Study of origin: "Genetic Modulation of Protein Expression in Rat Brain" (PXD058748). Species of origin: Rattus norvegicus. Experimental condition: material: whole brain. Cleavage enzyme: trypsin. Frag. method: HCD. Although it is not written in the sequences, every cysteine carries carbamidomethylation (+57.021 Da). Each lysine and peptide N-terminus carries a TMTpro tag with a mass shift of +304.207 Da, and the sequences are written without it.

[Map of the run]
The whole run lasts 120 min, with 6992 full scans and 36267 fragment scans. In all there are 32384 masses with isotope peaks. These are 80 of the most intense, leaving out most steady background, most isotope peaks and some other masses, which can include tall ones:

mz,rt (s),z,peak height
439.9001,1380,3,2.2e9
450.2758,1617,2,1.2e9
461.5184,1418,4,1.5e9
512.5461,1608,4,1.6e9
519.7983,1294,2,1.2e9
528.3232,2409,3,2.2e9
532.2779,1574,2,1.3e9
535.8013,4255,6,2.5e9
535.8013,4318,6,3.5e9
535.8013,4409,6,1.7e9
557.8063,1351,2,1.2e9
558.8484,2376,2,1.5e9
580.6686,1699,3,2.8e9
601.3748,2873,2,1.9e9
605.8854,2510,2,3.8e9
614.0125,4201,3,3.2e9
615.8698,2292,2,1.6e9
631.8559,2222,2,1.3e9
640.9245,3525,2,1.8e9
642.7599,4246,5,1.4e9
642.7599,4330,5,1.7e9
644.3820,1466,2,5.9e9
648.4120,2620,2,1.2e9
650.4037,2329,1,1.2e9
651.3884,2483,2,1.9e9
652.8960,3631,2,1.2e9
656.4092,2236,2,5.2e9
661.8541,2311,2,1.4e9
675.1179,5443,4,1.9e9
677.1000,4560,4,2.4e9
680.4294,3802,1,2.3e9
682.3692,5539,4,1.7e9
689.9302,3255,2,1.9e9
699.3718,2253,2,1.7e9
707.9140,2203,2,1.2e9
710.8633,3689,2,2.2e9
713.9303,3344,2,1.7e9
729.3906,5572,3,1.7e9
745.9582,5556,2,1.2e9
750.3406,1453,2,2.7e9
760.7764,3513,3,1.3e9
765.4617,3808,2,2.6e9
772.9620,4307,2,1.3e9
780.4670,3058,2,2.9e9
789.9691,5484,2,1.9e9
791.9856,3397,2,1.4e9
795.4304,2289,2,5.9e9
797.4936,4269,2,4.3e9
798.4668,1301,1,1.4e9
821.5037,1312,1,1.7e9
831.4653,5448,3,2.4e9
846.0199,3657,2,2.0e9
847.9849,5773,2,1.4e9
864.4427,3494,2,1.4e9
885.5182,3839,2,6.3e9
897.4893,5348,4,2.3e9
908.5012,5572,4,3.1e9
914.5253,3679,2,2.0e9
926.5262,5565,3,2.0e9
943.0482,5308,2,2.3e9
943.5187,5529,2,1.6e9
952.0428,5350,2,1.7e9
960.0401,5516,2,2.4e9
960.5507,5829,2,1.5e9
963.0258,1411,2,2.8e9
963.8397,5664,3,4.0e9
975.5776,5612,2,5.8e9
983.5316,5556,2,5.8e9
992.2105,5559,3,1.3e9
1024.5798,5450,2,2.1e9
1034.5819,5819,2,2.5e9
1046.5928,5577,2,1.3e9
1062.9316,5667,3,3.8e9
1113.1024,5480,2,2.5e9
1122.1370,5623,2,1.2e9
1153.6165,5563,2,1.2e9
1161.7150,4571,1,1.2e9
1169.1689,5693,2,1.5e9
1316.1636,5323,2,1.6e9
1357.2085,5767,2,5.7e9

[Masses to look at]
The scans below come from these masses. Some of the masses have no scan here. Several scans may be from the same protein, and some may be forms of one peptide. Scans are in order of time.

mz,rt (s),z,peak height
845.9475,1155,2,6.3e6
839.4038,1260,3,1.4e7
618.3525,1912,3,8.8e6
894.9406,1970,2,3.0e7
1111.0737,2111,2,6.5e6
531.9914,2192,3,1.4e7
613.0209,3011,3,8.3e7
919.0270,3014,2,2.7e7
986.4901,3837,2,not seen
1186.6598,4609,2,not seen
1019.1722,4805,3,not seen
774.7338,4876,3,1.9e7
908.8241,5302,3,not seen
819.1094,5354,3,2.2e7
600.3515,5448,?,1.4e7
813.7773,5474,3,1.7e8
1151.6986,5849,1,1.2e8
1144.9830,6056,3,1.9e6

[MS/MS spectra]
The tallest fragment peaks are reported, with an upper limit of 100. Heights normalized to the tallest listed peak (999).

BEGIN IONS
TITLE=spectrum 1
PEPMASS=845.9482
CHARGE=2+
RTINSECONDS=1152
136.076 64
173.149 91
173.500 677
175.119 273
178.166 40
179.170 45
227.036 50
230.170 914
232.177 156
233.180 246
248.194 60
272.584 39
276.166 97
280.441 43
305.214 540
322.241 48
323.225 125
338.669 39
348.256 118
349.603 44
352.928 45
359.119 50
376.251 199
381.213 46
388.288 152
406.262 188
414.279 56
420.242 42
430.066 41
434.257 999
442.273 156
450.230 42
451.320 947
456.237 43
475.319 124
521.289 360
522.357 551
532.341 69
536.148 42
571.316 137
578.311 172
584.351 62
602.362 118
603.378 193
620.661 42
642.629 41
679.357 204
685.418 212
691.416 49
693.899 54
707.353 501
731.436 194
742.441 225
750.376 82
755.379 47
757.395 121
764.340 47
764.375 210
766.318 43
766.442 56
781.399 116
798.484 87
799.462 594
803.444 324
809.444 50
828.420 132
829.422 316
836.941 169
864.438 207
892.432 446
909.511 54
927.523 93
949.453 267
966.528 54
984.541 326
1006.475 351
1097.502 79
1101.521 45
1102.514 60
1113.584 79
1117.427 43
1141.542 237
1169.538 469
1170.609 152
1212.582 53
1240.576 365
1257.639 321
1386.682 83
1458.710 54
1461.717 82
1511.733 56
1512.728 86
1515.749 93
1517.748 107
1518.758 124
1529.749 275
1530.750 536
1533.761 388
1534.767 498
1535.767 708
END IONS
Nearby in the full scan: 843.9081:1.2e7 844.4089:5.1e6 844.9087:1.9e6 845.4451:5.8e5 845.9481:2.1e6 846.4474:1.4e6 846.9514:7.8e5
Assignments: 451.32: y1 +K, 522.36: y2 +A, 685.42: y3 +Y, 742.44: y4 +G, 799.46: y5 +G, 927.52: y6 +Q, 984.54: y7 +G, 1113.58: y8 +E, 1170.61: y9 +G, 1257.64: y10 +S, 434.26: b1 +E, 521.29: b2 +S, 578.31: b3 +G, 707.35: b4 +E, 764.38: b5 +G, 892.43: b6 +Q, 949.45: b7 +G, 1006.48: b8 +G, 1169.54: b9 +Y, 1240.58: b10 +A, 406.26: a1, 679.36: a4, 864.44: a6, 1141.54: a9, 1212.58: a10, 836.94: precursor-H2O^2+, 136.08: Y immonium, 305.21: cleaved tag
Leading candidate: ESGEGQGGYAK [almost certain]

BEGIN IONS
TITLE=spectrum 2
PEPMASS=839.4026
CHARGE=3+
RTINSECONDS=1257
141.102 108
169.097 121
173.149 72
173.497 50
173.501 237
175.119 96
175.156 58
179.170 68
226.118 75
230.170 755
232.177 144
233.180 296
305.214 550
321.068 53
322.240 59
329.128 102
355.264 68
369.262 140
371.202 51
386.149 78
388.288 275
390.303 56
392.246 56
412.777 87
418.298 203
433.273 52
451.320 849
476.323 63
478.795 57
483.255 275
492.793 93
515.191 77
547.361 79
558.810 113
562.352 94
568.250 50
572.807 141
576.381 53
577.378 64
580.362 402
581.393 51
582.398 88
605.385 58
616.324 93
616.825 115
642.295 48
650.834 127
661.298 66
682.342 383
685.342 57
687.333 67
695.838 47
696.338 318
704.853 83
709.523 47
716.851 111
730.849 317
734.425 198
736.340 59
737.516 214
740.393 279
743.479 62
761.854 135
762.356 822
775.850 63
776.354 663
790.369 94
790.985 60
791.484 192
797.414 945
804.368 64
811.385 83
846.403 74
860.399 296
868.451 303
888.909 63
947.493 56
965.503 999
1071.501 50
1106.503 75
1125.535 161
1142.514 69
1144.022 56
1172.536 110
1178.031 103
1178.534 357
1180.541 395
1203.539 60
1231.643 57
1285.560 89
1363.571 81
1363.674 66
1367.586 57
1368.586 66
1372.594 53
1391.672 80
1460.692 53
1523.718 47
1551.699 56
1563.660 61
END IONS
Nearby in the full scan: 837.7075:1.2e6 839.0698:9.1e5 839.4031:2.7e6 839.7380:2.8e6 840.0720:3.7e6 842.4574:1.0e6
Assignments: 451.32: y1 +K, 580.36: y2 +E, 740.39: y3 +C, 797.41: y4 +G, 868.45: y5 +A, 965.50: y6 +P, 483.26: y6^2+, 1125.54: y7 +C, 1285.56: y8 +C, 1372.59: y9 +S, 737.52: b1 +K, 369.26: b1^2+, 412.78: b2^2+ +S, 492.79: b3^2+ +C, 572.81: b4^2+ +C, 1231.64: b5 +S, 616.32: b5^2+, 1391.67: b6 +C, 696.34: b6^2+, 1551.70: b7 +C, 776.35: b7^2+, 860.40: b9^2+ +PA, 888.91: b10^2+ +G, 562.35: y2-H2O, 947.49: y6-H2O, 687.33: b6-H2O^2+, 709.52: a1, 1363.67: a6, 141.10: internal PA-CO, 169.10: internal PA, 226.12: internal PAG, 321.07: internal CC, 329.13: internal CPA, 386.15: internal CPAG, 515.19: internal PAGCE, 305.21: cleaved tag, 616.83: b5^2+ isotope
Leading candidate: KSCCSCCPAGCEK [almost certain]

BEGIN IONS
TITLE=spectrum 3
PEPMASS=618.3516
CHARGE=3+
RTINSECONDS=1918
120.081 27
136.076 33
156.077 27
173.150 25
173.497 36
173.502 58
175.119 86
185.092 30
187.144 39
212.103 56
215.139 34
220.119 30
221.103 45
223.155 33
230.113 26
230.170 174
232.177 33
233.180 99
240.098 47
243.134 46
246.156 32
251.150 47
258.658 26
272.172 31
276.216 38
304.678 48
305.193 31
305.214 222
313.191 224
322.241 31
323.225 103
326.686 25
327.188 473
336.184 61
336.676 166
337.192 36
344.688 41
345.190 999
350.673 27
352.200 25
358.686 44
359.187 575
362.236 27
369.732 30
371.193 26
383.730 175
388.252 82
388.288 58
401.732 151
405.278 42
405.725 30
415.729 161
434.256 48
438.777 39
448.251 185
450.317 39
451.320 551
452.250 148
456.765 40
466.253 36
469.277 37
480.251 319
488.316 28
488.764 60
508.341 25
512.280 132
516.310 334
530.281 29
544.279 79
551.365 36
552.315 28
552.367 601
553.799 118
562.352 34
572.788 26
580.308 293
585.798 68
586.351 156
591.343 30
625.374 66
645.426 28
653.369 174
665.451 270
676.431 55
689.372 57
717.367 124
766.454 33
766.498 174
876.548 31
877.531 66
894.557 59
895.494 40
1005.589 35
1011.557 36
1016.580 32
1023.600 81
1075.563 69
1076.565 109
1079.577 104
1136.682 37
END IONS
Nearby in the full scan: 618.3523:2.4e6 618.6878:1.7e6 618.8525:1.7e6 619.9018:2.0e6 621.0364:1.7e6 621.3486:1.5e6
Assignments: 451.32: y1 +K, 552.37: y2 +T, 665.45: y3 +L, 766.50: y4 +T, 894.56: y5 +Q, 1023.60: y6 +E, 1136.68: y7 +L, 452.25: b1 +M[Oxidation], 580.31: b2 +Q, 717.37: b3 +H, 359.19: b3^2+, 415.73: b4^2+ +L, 480.25: b5^2+ +E, 544.28: b6^2+ +Q, 876.55: y5-H2O, 877.53: y5-NH3, 438.78: y5-H2O^2+, 1005.59: y6-H2O, 516.31: b2-CH4SO, 653.37: b3-CH4SO, 350.67: b3-NH3^2+, 766.45: b4-CH4SO, 895.49: b5-CH4SO, 585.80: b7-H2O^2+, 552.32: a2, 689.37: a3, 371.19: internal LEQ, 305.21: cleaved tag
Leading candidate: M[Oxidation]QHLEQTLTK [almost certain]

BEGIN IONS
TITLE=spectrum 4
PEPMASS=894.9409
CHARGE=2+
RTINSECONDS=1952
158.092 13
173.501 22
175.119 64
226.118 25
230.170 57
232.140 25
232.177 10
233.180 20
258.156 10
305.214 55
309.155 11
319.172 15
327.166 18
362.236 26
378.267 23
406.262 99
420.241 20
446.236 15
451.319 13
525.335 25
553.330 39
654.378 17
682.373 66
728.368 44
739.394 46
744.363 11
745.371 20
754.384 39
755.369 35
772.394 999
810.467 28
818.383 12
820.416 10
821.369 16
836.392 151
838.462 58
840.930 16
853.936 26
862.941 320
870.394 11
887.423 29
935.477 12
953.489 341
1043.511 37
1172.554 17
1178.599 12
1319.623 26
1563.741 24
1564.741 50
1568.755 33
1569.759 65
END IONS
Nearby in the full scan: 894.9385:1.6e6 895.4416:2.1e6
Assignments: 175.12: y1 +R, 836.39: y7, 406.26: b1 +T, 553.33: b2 +F, 682.37: b3 +E, 739.39: b4 +G, 838.46: b5 +V, 953.49: b6 +D, 1178.60: b8 +PQ, 158.09: y1-NH3, 258.16: y2-CH4SO, 446.24: y4-CH4SO, 772.39: y7-CH4SO, 818.38: y7-H2O, 887.42: y8-CH4SO, 1043.51: y10-CH4SO, 1172.55: y11-CH4SO, 1319.62: y12-CH4SO, 935.48: b6-H2O, 378.27: a1, 525.34: a2, 654.38: a3, 810.47: a5, 862.94: precursor-CH4SO^2+, 309.16: internal PQT-H2O, 327.17: internal PQT, 305.21: cleaved tag
Leading candidate: TFEGVDPQTTSM[Oxidation]R [almost certain]

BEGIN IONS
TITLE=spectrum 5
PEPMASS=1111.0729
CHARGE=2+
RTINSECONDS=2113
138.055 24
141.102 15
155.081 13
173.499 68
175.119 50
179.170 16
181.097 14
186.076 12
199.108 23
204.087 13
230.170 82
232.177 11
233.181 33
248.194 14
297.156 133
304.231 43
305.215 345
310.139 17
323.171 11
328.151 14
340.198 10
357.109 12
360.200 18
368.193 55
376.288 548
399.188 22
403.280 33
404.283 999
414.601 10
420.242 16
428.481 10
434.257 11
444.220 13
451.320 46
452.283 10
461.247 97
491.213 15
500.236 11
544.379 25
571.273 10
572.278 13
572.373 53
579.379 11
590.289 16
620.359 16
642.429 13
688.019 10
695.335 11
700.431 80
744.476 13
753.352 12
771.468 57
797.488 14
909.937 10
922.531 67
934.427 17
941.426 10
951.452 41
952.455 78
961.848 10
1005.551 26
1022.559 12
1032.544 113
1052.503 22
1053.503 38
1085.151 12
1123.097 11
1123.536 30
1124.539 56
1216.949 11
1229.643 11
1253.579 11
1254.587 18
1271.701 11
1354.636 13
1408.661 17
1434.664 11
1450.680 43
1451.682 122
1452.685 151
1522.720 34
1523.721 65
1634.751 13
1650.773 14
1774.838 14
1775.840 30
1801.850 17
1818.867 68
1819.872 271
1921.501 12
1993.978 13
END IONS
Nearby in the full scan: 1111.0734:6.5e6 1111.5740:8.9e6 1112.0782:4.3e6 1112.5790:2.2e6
Assignments: 175.12: y1 +R, 360.20: y3 +GQ, 461.25: y4 +T, 590.29: y5 +E, 753.35: y6 +Y, 951.45: y8 +PT, 1052.50: y9 +T, 1123.54: y10 +A, 1450.68: y13 +PTE, 404.28: b1 +V, 572.37: b3 +PA, 700.43: b4 +Q, 771.47: b5 +A, 444.22: y4-NH3, 572.28: y5-H2O, 934.43: y8-NH3, 376.29: a1, 544.38: a3, 181.10: internal PT-H2O, 199.11: internal PT, 297.16: internal PAQ, 310.14: internal PTE-H2O, 328.15: internal PTE, 368.19: internal PAQA, 399.19: internal APTE, 491.21: internal PTYE, 500.24: internal PTEAT, 305.22: cleaved tag
Leading candidate: VPAQAPTEATPTYETGQR [almost certain]

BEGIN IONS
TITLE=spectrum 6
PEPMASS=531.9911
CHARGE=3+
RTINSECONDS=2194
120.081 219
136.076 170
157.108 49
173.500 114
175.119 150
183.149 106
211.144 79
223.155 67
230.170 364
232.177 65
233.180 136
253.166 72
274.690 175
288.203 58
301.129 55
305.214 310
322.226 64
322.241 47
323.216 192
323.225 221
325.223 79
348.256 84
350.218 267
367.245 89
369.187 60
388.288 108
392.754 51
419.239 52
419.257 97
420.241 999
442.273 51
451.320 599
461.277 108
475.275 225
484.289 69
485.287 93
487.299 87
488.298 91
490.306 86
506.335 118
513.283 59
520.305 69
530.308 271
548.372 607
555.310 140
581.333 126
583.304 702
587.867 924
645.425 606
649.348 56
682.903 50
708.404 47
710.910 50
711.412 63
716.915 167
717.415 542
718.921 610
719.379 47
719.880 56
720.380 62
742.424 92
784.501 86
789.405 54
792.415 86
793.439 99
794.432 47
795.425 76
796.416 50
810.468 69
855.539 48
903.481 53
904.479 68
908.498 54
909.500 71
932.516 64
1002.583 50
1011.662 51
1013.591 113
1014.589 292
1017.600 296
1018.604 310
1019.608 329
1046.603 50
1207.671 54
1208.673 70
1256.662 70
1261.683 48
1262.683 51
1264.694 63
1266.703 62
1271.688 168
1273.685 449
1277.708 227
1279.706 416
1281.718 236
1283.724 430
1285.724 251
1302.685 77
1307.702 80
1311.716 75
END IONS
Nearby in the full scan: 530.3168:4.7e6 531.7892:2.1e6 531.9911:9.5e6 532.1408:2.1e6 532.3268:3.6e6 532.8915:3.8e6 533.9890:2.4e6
Assignments: 451.32: y1 +K, 548.37: y2 +P, 274.69: y2^2+, 645.43: y3 +P, 323.22: y3^2+, 1011.66: y6 +PLR, 506.34: y6^2+, 587.87: y7^2+ +Y, 420.24: b1 +D, 583.30: b2 +Y, 793.44: b4 +PL, 475.28: b5^2+ +R, 1046.60: b6 +P, 784.50: y4-NH3, 392.75: y4-NH3^2+, 932.52: b5-NH3, 555.31: a2, 1018.60: a6, 367.25: internal PLR, 530.31: internal YPLR, 136.08: Y immonium, 305.21: cleaved tag, 1019.61: a6 isotope
Leading candidate: DYPLRPPK [almost certain]

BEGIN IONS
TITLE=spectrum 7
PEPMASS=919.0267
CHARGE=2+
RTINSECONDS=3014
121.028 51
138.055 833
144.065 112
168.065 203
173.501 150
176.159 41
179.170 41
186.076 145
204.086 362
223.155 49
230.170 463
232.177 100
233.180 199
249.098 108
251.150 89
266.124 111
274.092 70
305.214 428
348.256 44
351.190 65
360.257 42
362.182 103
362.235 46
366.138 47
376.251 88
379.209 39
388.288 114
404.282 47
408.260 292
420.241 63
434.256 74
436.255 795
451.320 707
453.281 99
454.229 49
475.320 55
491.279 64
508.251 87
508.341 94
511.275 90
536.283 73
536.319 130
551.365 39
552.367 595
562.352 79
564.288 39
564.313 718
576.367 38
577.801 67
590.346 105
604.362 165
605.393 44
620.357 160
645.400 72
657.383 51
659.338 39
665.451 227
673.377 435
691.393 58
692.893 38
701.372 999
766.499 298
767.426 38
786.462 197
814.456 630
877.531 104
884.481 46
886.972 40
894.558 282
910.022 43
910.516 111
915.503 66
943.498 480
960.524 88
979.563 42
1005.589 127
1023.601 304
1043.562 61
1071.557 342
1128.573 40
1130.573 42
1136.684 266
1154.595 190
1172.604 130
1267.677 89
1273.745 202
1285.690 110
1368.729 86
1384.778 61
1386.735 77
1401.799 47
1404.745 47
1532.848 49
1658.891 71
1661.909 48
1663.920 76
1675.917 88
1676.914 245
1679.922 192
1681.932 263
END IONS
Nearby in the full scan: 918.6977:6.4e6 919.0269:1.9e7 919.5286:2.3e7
Against scan 3, this peptide measures about 15.99 Da lighter. Recurring here: scan 3's y1, y2, y3, y4, y5, y6 and y7. Moved by the same mass, divided by the ion's charge: scan 3's b1 to 436.26, b2 to 564.31, b3 to 701.37, b6^2+ to 536.28.
Assignments: 451.32: y1 +K, 552.37: y2 +T, 665.45: y3 +L, 766.50: y4 +T, 894.56: y5 +Q, 1023.60: y6 +E, 1136.68: y7 +L, 1273.75: y8 +H, 1401.80: y9 +Q, 436.26: b1 +M, 564.31: b2 +Q, 701.37: b3 +H, 814.46: b4 +L, 943.50: b5 +E, 1071.56: b6 +Q, 536.28: b6^2+, 1172.60: b7 +T, 1285.69: b8 +L, 1386.74: b9 +T, 877.53: y5-NH3, 1005.59: y6-H2O, 1384.78: y9-NH3, 692.89: y9-NH3^2+, 1154.60: b7-H2O, 577.80: b7-H2O^2+, 1267.68: b8-H2O, 1368.73: b9-H2O, 408.26: a1, 536.32: a2, 673.38: a3, 786.46: a4, 915.50: a5, 1043.56: a6, 910.02: precursor-H2O^2+, 910.52: precursor-NH3^2+, 223.16: internal HL-CO, 251.15: internal HL, 266.12: internal QH, 379.21: internal QHL, 508.25: internal QHLE, 305.21: cleaved tag
Leading candidate: MQHLEQTLTK [almost certain]

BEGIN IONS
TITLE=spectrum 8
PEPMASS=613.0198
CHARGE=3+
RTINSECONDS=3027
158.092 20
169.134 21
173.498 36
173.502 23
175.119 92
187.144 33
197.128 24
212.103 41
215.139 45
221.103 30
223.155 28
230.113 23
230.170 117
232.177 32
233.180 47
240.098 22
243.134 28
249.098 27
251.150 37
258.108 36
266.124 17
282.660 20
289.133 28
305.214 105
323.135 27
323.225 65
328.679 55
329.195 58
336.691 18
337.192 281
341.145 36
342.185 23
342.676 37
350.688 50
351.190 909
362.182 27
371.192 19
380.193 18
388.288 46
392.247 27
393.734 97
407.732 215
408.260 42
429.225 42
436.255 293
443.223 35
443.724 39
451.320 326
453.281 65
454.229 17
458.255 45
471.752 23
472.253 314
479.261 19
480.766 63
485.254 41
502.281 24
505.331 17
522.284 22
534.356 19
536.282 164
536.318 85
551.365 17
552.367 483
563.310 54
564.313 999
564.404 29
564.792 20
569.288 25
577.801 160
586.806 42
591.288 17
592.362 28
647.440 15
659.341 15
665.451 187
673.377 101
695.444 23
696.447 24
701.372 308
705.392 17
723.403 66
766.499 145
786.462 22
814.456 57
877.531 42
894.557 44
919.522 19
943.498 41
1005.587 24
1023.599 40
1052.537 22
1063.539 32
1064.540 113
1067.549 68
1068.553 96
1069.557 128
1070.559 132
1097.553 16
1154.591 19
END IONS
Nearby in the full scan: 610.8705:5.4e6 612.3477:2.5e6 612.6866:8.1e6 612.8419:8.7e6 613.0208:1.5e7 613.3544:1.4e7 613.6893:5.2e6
Same neutral mass as scan 7, at another charge and at about the same time. Recurring here: scan 7's b5, b6^2+, y1, y2, y3, y4, y5 and y6.
Assignments: 451.32: y1 +K, 552.37: y2 +T, 665.45: y3 +L, 766.50: y4 +T, 894.56: y5 +Q, 1023.60: y6 +E, 436.26: b1 +M, 564.31: b2 +Q, 701.37: b3 +H, 351.19: b3^2+, 814.46: b4 +L, 407.73: b4^2+, 943.50: b5 +E, 472.25: b5^2+, 536.28: b6^2+ +Q, 586.81: b7^2+ +T, 534.36: y2-H2O, 647.44: y3-H2O, 877.53: y5-NH3, 1005.59: y6-H2O, 342.19: b3-H2O^2+, 342.68: b3-NH3^2+, 1154.59: b7-H2O, 577.80: b7-H2O^2+, 408.26: a1, 536.32: a2, 673.38: a3, 786.46: a4, 187.14: internal TL-CO, 197.13: internal TL-H2O, 212.10: internal QT-H2O, 215.14: internal TL, 223.16: internal HL-CO, 230.11: internal QT, 240.10: internal EQ-H2O, 243.13: internal LE, 251.15: internal HL, 258.11: internal EQ, 266.12: internal QH, 362.18: internal HLE-H2O, 371.19: internal LEQ, 380.19: internal HLE, 305.21: cleaved tag
Leading candidate: MQHLEQTLTK [almost certain]

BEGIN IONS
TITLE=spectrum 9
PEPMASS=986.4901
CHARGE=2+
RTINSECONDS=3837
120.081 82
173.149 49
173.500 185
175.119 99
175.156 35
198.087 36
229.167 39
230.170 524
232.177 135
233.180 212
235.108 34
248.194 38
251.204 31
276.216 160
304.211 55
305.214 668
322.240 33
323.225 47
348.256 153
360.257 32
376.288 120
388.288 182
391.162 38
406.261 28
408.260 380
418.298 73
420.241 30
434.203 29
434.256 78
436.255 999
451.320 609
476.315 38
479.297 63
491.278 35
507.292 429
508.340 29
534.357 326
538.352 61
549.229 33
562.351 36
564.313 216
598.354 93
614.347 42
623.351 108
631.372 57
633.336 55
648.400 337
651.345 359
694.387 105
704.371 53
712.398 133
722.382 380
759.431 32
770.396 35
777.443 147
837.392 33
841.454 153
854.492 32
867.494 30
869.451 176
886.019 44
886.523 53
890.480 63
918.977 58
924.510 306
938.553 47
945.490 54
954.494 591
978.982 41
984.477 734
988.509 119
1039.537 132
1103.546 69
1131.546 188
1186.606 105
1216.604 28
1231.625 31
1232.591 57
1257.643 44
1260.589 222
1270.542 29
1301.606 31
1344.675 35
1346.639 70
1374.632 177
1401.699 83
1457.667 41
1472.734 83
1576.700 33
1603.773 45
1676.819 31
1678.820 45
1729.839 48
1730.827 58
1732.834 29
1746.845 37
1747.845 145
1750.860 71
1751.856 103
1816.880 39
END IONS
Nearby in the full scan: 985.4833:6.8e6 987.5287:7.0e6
Assignments: 451.32: y1 +K, 598.35: y2 +M[Oxidation], 712.40: y3 +N, 988.51: y5 +FE, 1103.55: y6 +D, 436.26: b1 +M, 507.29: b2 +A, 564.31: b3 +G, 651.35: b4 +S, 722.38: b5 +A, 869.45: b6 +F, 984.48: b7 +D, 1131.55: b8 +F, 1260.59: b9 +E, 1374.63: b10 +N, 534.36: y2-CH4SO, 648.40: y3-CH4SO, 694.39: y3-H2O, 777.44: y4-CH4SO, 924.51: y5-CH4SO, 1039.54: y6-CH4SO, 1186.61: y7-CH4SO, 1232.59: y7-H2O, 1257.64: y8-CH4SO, 1344.68: y9-CH4SO, 1401.70: y10-CH4SO, 1472.73: y11-CH4SO, 633.34: b4-H2O, 704.37: b5-H2O, 1457.67: b11-CH4SO, 408.26: a1, 479.30: a2, 623.35: a4, 841.45: a6, 1346.64: a10, 954.49: precursor-CH4SO^2+, 391.16: internal FEN, 120.08: F immonium, 305.21: cleaved tag
Leading candidate: MAGSAFDFENM[Oxidation]K [almost certain]

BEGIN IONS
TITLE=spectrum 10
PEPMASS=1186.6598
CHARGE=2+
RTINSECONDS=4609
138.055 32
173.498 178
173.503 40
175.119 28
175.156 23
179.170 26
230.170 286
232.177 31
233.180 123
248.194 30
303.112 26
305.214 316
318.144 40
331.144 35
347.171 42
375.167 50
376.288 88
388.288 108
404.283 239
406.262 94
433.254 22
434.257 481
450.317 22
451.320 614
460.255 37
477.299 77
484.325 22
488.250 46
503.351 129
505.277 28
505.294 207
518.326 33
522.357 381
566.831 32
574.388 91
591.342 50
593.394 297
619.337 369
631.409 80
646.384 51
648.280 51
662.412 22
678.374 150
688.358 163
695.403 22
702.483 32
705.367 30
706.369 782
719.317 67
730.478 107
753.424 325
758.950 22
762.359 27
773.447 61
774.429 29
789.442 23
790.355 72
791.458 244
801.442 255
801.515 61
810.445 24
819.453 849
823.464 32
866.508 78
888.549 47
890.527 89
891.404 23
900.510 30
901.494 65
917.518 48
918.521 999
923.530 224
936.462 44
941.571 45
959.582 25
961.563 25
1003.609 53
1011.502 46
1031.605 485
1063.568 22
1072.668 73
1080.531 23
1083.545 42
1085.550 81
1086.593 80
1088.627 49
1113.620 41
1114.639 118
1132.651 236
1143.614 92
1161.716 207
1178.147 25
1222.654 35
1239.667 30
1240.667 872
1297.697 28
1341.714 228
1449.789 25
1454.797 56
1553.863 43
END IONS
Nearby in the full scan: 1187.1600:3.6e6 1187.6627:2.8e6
Assignments: 451.32: y1 +K, 522.36: y2 +A, 593.39: y3 +A, 753.42: y4 +C, 866.51: y5 +L, 923.53: y6 +G, 1086.59: y7 +Y, 1143.61: y8 +G, 1240.67: y9 +P, 1341.71: y10 +T, 1454.80: y11 +I, 1553.86: y12 +V, 434.26: b1 +E, 505.29: b2 +A, 619.34: b3 +N, 706.37: b4 +S, 819.45: b5 +I, 918.52: b6 +V, 1031.61: b7 +I, 1132.65: b8 +T, 1449.79: b11 +PGY, 688.36: b4-H2O, 801.44: b5-H2O, 900.51: b6-H2O, 901.49: b6-NH3, 1114.64: b8-H2O, 406.26: a1, 477.30: a2, 591.34: a3, 678.37: a4, 791.46: a5, 890.53: a6, 1003.61: a7, 1178.15: precursor-NH3^2+, 303.11: internal CAA, 318.14: internal PGY, 331.14: internal GLC, 375.17: internal PGYG, 488.25: internal PGYGL, 648.28: internal PGYGLC, 305.21: cleaved tag
Leading candidate: EANSIVITPGYGLCAAK [almost certain]

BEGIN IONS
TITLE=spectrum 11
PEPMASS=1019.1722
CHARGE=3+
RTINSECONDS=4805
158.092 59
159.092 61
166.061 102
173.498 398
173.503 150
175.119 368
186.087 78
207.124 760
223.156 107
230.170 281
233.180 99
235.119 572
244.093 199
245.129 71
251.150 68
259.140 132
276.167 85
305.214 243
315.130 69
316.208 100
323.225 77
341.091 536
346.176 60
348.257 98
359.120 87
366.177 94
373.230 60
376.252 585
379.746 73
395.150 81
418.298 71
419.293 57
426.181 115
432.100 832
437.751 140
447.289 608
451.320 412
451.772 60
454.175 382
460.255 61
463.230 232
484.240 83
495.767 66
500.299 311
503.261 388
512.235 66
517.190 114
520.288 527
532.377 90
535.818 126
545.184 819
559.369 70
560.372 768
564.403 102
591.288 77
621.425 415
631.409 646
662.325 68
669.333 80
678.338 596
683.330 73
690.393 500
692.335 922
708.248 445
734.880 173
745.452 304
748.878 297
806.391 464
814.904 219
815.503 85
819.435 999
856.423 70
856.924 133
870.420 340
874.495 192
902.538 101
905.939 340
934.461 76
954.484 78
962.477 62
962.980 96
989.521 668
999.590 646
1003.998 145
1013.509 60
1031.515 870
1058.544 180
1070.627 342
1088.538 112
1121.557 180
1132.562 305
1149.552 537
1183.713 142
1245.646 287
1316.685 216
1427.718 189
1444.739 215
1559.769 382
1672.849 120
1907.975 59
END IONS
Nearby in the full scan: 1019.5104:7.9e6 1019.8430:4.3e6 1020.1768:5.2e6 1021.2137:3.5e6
Assignments: 175.12: y1 +R, 276.17: y2 +T, 520.29: y4 +PF, 690.39: y6 +GL, 819.44: y7 +E, 934.46: y8 +D, 1031.52: y9 +P, 1132.56: y10 +T, 1245.65: y11 +L, 1316.69: y12 +A, 1444.74: y13 +Q, 1559.77: y14 +D, 1672.85: y15 +I, 376.25: b1 +A, 447.29: b2 +A, 560.37: b3 +L, 631.41: b4 +A, 745.45: b5 +N, 874.50: b6 +E, 989.52: b7 +D, 1149.55: b8 +C, 692.34: b10^2+ +PH, 748.88: b11^2+ +I, 806.39: b12^2+ +D, 870.42: b13^2+ +Q, 905.94: b14^2+ +A, 962.48: b15^2+ +L, 158.09: y1-NH3, 259.14: y2-NH3, 503.26: y4-NH3, 1427.72: y13-NH3, 683.33: b10-H2O^2+, 1004.00: b16-H2O^2+, 348.26: a1, 419.29: a2, 532.38: a3, 1121.56: a8, 1013.51: precursor-NH3^3+, 186.09: internal AN, 207.12: internal PH-CO, 223.16: internal HI-CO, 235.12: internal PH, 244.09: internal NE, 245.13: internal PF, 251.15: internal HI, 315.13: internal ANE, 346.18: internal PFT, 359.12: internal NED, 366.18: internal HID, 395.15: internal CPH, 463.23: internal PHID, 512.24: internal PDEGL, 591.29: internal PHIDQ, 662.33: internal PHIDQA, 305.21: cleaved tag, 962.98: b15^2+ isotope
Leading candidate: AALANEDCPHIDQALTPDEGLPFTR [almost certain]

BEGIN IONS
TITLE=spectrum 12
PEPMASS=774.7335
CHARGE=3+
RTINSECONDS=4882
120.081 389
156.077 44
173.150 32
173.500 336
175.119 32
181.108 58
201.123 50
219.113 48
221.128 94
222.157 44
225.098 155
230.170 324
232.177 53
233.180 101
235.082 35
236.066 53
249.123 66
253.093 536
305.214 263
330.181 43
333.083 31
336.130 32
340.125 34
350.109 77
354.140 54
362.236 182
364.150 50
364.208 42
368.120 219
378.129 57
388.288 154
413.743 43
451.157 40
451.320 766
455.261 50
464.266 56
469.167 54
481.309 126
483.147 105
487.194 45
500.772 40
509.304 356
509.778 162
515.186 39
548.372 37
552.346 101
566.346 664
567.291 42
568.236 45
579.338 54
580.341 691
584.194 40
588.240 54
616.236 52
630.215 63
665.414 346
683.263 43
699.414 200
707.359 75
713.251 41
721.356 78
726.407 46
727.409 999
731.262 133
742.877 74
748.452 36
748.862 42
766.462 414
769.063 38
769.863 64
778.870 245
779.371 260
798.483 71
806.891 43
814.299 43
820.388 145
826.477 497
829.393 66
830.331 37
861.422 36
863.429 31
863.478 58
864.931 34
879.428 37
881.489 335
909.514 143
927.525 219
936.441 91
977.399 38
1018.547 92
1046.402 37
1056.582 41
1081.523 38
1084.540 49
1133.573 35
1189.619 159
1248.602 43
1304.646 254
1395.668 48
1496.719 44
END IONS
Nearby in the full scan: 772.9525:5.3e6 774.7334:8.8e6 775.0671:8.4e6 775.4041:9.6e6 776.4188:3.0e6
Assignments: 451.32: y1 +K, 566.35: y2 +D, 665.41: y3 +V, 766.46: y4 +T, 881.49: y5 +D, 1018.55: y6 +H, 509.78: y6^2+, 1133.57: y7 +D, 567.29: y7^2+, 1248.60: y8 +D, 1395.67: y9 +F, 1496.72: y10 +T, 748.86: y10^2+, 362.24: b1 +G, 509.30: b2 +F, 580.34: b3 +A, 727.41: b4 +F, 826.48: b5 +V, 927.53: b6 +T, 1189.62: b8 +FD, 1304.65: b9 +D, 721.36: b10^2+ +H, 778.87: b11^2+ +D, 829.39: b12^2+ +T, 936.44: b14^2+ +VD, 748.45: y4-H2O, 863.48: y5-H2O, 500.77: y6-H2O^2+, 909.51: b6-H2O, 1056.58: b7-H2O, 769.86: b11-H2O^2+, 820.39: b12-H2O^2+, 481.31: a2, 552.35: a3, 699.41: a4, 798.48: a5, 769.06: precursor-NH3^3+, 201.12: internal VT, 219.11: internal FA, 221.13: internal TF-CO, 225.10: internal DH-CO, 249.12: internal TF, 253.09: internal DH, 336.13: internal HDT-H2O, 354.14: internal HDT, 364.15: internal TFD, 368.12: internal DDH, 378.13: internal FDD, 469.17: internal DHDT, 483.15: internal DDHD, 515.19: internal FDDH, 120.08: F immonium, 305.21: cleaved tag, 779.37: b11^2+ isotope
Leading candidate: GFAFVTFDDHDTVDK [almost certain]

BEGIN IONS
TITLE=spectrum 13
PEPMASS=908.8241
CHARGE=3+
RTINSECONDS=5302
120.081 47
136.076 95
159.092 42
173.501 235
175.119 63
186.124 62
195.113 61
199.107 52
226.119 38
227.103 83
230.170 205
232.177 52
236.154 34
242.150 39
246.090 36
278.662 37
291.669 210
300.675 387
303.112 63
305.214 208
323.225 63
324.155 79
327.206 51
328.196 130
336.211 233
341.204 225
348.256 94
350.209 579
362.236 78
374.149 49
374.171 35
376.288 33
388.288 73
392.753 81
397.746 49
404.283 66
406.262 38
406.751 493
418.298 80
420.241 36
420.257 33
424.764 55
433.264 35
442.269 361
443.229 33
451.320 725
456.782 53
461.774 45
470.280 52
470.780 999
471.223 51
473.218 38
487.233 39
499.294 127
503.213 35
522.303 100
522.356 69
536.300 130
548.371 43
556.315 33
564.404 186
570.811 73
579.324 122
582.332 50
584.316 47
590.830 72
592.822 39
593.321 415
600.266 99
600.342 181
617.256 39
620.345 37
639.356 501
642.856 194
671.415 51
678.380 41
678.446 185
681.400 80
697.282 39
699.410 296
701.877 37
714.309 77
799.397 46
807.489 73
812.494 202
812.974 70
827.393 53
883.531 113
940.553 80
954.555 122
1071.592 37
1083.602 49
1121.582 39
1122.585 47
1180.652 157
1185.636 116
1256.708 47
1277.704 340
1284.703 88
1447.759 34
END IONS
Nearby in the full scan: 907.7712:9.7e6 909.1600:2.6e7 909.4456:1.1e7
Assignments: 451.32: y1 +K, 564.40: y2 +I, 678.45: y3 +N, 807.49: y4 +E, 954.56: y5 +F, 1083.60: y6 +E, 1180.65: y7 +P, 590.83: y7^2+, 1277.70: y8 +P, 639.36: y8^2+, 362.24: b1 +G, 499.29: b2 +H, 600.34: b3 +T, 300.68: b3^2+, 699.41: b4 +V, 350.21: b4^2+, 812.49: b5 +L, 406.75: b5^2+, 883.53: b6 +A, 442.27: b6^2+, 940.55: b7 +G, 470.78: b7^2+, 1071.59: b8 +M, 536.30: b8^2+, 1185.64: b9 +N, 593.32: b9^2+, 1284.70: b10 +V, 642.86: b10^2+, 1447.76: b11 +Y, 582.33: b3-H2O, 291.67: b3-H2O^2+, 681.40: b4-H2O, 341.20: b4-H2O^2+, 397.75: b5-H2O^2+, 433.26: b6-H2O^2+, 461.77: b7-H2O^2+, 584.32: b9-H2O^2+, 671.42: a4, 1256.71: a10, 195.11: internal PP, 199.11: internal PE-CO, 227.10: internal PE, 242.15: internal LAG, 246.09: internal MN, 303.11: internal GMN, 324.16: internal PPE, 374.15: internal AGMN, 374.17: internal PEF, 471.22: internal PPEF, 503.21: internal PEFE, 600.27: internal PPEFE, 617.26: internal PEFEN, 714.31: internal PPEFEN, 120.08: F immonium, 136.08: Y immonium, 305.21: cleaved tag
Leading candidate: GHTVLAGMNVYPPEFENIK [almost certain]

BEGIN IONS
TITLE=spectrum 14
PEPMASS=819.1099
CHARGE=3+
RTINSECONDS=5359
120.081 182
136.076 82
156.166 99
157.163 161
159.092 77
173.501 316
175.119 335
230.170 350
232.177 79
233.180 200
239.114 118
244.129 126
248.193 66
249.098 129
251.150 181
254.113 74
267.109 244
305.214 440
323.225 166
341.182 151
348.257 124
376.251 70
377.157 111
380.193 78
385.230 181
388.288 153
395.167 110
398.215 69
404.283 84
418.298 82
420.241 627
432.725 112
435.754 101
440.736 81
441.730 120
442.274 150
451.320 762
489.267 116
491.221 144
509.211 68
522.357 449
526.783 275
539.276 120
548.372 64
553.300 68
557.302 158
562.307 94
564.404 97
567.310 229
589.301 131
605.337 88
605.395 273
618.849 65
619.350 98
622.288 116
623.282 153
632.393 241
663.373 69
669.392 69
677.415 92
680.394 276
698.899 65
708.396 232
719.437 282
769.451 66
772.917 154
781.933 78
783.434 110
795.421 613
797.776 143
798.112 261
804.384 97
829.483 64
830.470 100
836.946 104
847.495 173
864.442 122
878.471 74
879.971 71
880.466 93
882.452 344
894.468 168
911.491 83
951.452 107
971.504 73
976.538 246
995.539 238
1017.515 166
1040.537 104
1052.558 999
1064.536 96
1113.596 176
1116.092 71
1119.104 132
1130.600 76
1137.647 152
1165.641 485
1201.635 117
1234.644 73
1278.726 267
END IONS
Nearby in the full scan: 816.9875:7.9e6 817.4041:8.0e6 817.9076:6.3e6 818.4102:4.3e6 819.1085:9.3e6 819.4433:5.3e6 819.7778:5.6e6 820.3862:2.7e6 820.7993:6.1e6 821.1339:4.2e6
Assignments: 451.32: y1 +K, 522.36: y2 +A, 669.39: y3 +M[Oxidation], 783.43: y4 +N, 911.49: y5 +Q, 1040.54: y6 +E, 589.30: y7^2+ +H, 420.24: b1 +D, 567.31: b2 +F, 680.39: b3 +I, 795.42: b4 +D, 882.45: b5 +S, 995.54: b6 +L, 1052.56: b7 +G, 1165.64: b8 +L, 1278.73: b9 +L, 708.40: b10^2+ +H, 772.92: b11^2+ +E, 836.95: b12^2+ +Q, 605.40: y3-CH4SO, 719.44: y4-CH4SO, 847.50: y5-CH4SO, 894.47: y5-NH3, 976.54: y6-CH4SO, 1113.60: y7-CH4SO, 557.30: y7-CH4SO^2+, 864.44: b5-H2O, 1137.65: a8, 797.78: precursor-CH4SO^3+, 377.16: internal HEQ-H2O, 380.19: internal LHE, 395.17: internal HEQ, 509.21: internal HEQN, 120.08: F immonium, 305.21: cleaved tag, 798.11: precursor-CH4SO^3+ isotope
Leading candidate: DFIDSLGLLHEQNM[Oxidation]AK [almost certain]

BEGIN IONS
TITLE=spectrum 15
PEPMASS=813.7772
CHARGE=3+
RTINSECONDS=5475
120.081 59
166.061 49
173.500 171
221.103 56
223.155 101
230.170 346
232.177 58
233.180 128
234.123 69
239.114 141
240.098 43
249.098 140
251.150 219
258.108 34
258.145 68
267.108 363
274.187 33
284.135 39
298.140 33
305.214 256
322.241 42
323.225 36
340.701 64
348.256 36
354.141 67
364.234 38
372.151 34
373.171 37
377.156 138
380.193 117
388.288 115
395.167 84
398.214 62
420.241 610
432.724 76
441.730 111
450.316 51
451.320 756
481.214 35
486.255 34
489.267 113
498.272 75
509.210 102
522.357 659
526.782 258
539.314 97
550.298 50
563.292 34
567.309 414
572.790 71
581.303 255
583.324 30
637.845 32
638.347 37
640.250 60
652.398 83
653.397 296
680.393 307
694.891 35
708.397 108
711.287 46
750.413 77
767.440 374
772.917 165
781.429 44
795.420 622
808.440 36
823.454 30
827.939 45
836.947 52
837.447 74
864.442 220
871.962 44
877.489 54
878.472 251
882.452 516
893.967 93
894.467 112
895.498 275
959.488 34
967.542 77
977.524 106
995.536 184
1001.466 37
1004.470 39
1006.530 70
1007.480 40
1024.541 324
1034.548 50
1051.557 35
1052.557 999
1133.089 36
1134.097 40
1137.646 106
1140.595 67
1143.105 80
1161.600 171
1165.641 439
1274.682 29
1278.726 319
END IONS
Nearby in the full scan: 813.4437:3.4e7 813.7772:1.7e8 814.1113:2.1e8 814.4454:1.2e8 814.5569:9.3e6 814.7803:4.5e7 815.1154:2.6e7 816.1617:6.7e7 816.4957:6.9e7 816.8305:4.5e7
Against scan 14, this peptide measures about 16.00 Da lighter. The peaks in common include that scan's b7, b8, b9, b10^2+, b11^2+, b12^2+, y1 and y2. Shifted by that mass, divided by the ion's charge: scan 14's y3 to 653.40, y4 to 767.44, y5 to 895.50, y6 to 1024.54, y7^2+ to 581.30.
Assignments: 451.32: y1 +K, 522.36: y2 +A, 653.40: y3 +M, 767.44: y4 +N, 895.50: y5 +Q, 1024.54: y6 +E, 1161.60: y7 +H, 581.30: y7^2+, 1274.68: y8 +L, 637.85: y8^2+, 420.24: b1 +D, 567.31: b2 +F, 680.39: b3 +I, 795.42: b4 +D, 882.45: b5 +S, 995.54: b6 +L, 1052.56: b7 +G, 1165.64: b8 +L, 1278.73: b9 +L, 708.40: b10^2+ +H, 772.92: b11^2+ +E, 836.95: b12^2+ +Q, 893.97: b13^2+ +N, 959.49: b14^2+ +M, 750.41: y4-NH3, 878.47: y5-NH3, 1006.53: y6-H2O, 572.79: y7-NH3^2+, 871.96: y13-NH3^2+, 864.44: b5-H2O, 977.52: b6-H2O, 1034.55: b7-H2O, 827.94: b12-H2O^2+, 539.31: a2, 652.40: a3, 967.54: a6, 1137.65: a8, 223.16: internal LH-CO, 239.11: internal HE-CO, 240.10: internal EQ-H2O, 249.10: internal HE-H2O, 251.15: internal LH, 258.11: internal EQ, 258.15: internal SLG, 267.11: internal HE, 354.14: internal EQN-H2O, 364.23: internal LLH, 372.15: internal EQN, 373.17: internal DSLG, 377.16: internal HEQ-H2O, 380.19: internal LHE, 395.17: internal HEQ, 509.21: internal HEQN, 120.08: F immonium, 305.21: cleaved tag, 638.35: y8^2+ isotope, 837.45: b12^2+ isotope, 894.47: b13^2+ isotope
Leading candidate: DFIDSLGLLHEQNMAK [almost certain]

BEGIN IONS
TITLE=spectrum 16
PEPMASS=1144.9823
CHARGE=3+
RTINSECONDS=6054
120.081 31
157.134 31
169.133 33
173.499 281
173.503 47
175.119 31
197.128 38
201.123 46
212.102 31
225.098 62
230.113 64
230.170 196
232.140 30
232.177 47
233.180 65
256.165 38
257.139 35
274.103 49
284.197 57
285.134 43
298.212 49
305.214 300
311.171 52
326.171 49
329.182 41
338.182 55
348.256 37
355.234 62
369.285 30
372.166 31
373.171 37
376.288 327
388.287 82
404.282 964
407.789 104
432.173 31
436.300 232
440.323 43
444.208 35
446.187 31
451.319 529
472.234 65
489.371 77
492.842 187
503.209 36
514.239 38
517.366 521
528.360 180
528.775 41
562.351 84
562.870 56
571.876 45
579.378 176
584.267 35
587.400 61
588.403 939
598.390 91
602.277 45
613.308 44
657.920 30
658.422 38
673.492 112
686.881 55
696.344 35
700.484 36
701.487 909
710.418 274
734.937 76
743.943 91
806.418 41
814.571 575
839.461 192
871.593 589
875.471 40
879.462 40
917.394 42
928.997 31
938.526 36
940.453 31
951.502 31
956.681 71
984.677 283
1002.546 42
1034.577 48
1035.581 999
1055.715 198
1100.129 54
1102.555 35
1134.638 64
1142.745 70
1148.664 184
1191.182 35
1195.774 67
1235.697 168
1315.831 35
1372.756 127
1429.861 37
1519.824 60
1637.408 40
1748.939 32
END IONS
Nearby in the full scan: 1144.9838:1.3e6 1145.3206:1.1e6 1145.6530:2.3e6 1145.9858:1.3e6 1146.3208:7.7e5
Assignments: 451.32: y1 +K, 579.38: y2 +Q, 710.42: y3 +M, 839.46: y4 +E, 938.53: y5 +V, 1035.58: y6 +P, 1148.66: y7 +L, 1235.70: y8 +S, 1372.76: y9 +H, 686.88: y9^2+, 1519.82: y10 +F, 1748.94: y12 +TQ, 1002.55: y15^2+ +GVV, 404.28: b1 +V, 517.37: b2 +I, 588.40: b3 +A, 701.49: b4 +L, 814.57: b5 +I, 871.59: b6 +G, 984.68: b7 +I, 1055.72: b8 +A, 1142.75: b9 +S, 1429.86: b12 +ATD, 562.35: y2-NH3, 1195.77: b10-H2O, 1134.64: b20-NH3^2+, 1191.18: b21-NH3^2+, 376.29: a1, 489.37: a2, 673.49: a4, 956.68: a7, 169.13: internal PV-CO, 197.13: internal PV, 201.12: internal VT, 212.10: internal TQ-H2O, 225.10: internal HS, 230.11: internal TQ, 256.17: internal GVV, 257.14: internal FH-CO, 274.10: internal TDG, 284.20: internal LIG, 285.13: internal FH, 298.21: internal IAL, 311.17: internal VTQ-H2O, 326.17: internal PVE, 329.18: internal VTQ, 338.18: internal HSL, 355.23: internal ALIG, 372.17: internal FHS, 373.17: internal TDGV, 514.24: internal TQFH, 120.08: F immonium, 305.21: cleaved tag
Leading candidate: VIALIGIASATDGVVTQFHSLPVEMQK [almost certain]

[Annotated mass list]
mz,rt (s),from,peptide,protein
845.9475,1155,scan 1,ESGEGQGGYAK,Nnt
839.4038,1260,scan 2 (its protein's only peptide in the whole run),KSCCSCCPAGCEK,Mt3 (rests on one peptide)
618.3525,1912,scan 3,M[Oxidation]QHLEQTLTK,Serpina1
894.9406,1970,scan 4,TFEGVDPQTTSM[Oxidation]R,Gdi1
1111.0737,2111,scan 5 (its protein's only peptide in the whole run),VPAQAPTEATPTYETGQR,Tsc2 (rests on one peptide)
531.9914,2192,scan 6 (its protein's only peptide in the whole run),DYPLRPPK,Ube2g1 (rests on one peptide)
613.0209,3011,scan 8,MQHLEQTLTK,Serpina1
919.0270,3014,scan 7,MQHLEQTLTK,Serpina1
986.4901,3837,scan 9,MAGSAFDFENM[Oxidation]K,Gdi1
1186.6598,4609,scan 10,EANSIVITPGYGLCAAK,Nnt
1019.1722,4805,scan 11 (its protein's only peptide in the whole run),AALANEDCPHIDQALTPDEGLPFTR,Kcnc1 (rests on one peptide)
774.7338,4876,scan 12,GFAFVTFDDHDTVDK,Hnrnpa3
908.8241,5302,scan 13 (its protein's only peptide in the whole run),GHTVLAGMNVYPPEFENIK,Pdia5 (rests on one peptide)
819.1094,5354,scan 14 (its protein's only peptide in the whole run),DFIDSLGLLHEQNM[Oxidation]AK,Eif3m (rests on one peptide)
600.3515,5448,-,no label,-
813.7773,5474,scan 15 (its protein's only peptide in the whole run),DFIDSLGLLHEQNMAK,Eif3m (rests on one peptide)
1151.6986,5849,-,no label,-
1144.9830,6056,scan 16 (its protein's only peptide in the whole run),VIALIGIASATDGVVTQFHSLPVEMQK,Abhd10 (rests on one peptide)

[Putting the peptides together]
- Scans 1 and 10: 2 peptides of proton-translocating NAD(P)(+) transhydrogenase (Nnt, A0A8I6A0P0). These scans cover residues 335-345 and 978-994 of its 1141 residues.
- Scans 4 and 9: 2 peptides of Rab GDP dissociation inhibitor alpha (Gdi1, P50398). These scans cover residues 157-169 and 424-435 of its 447 residues.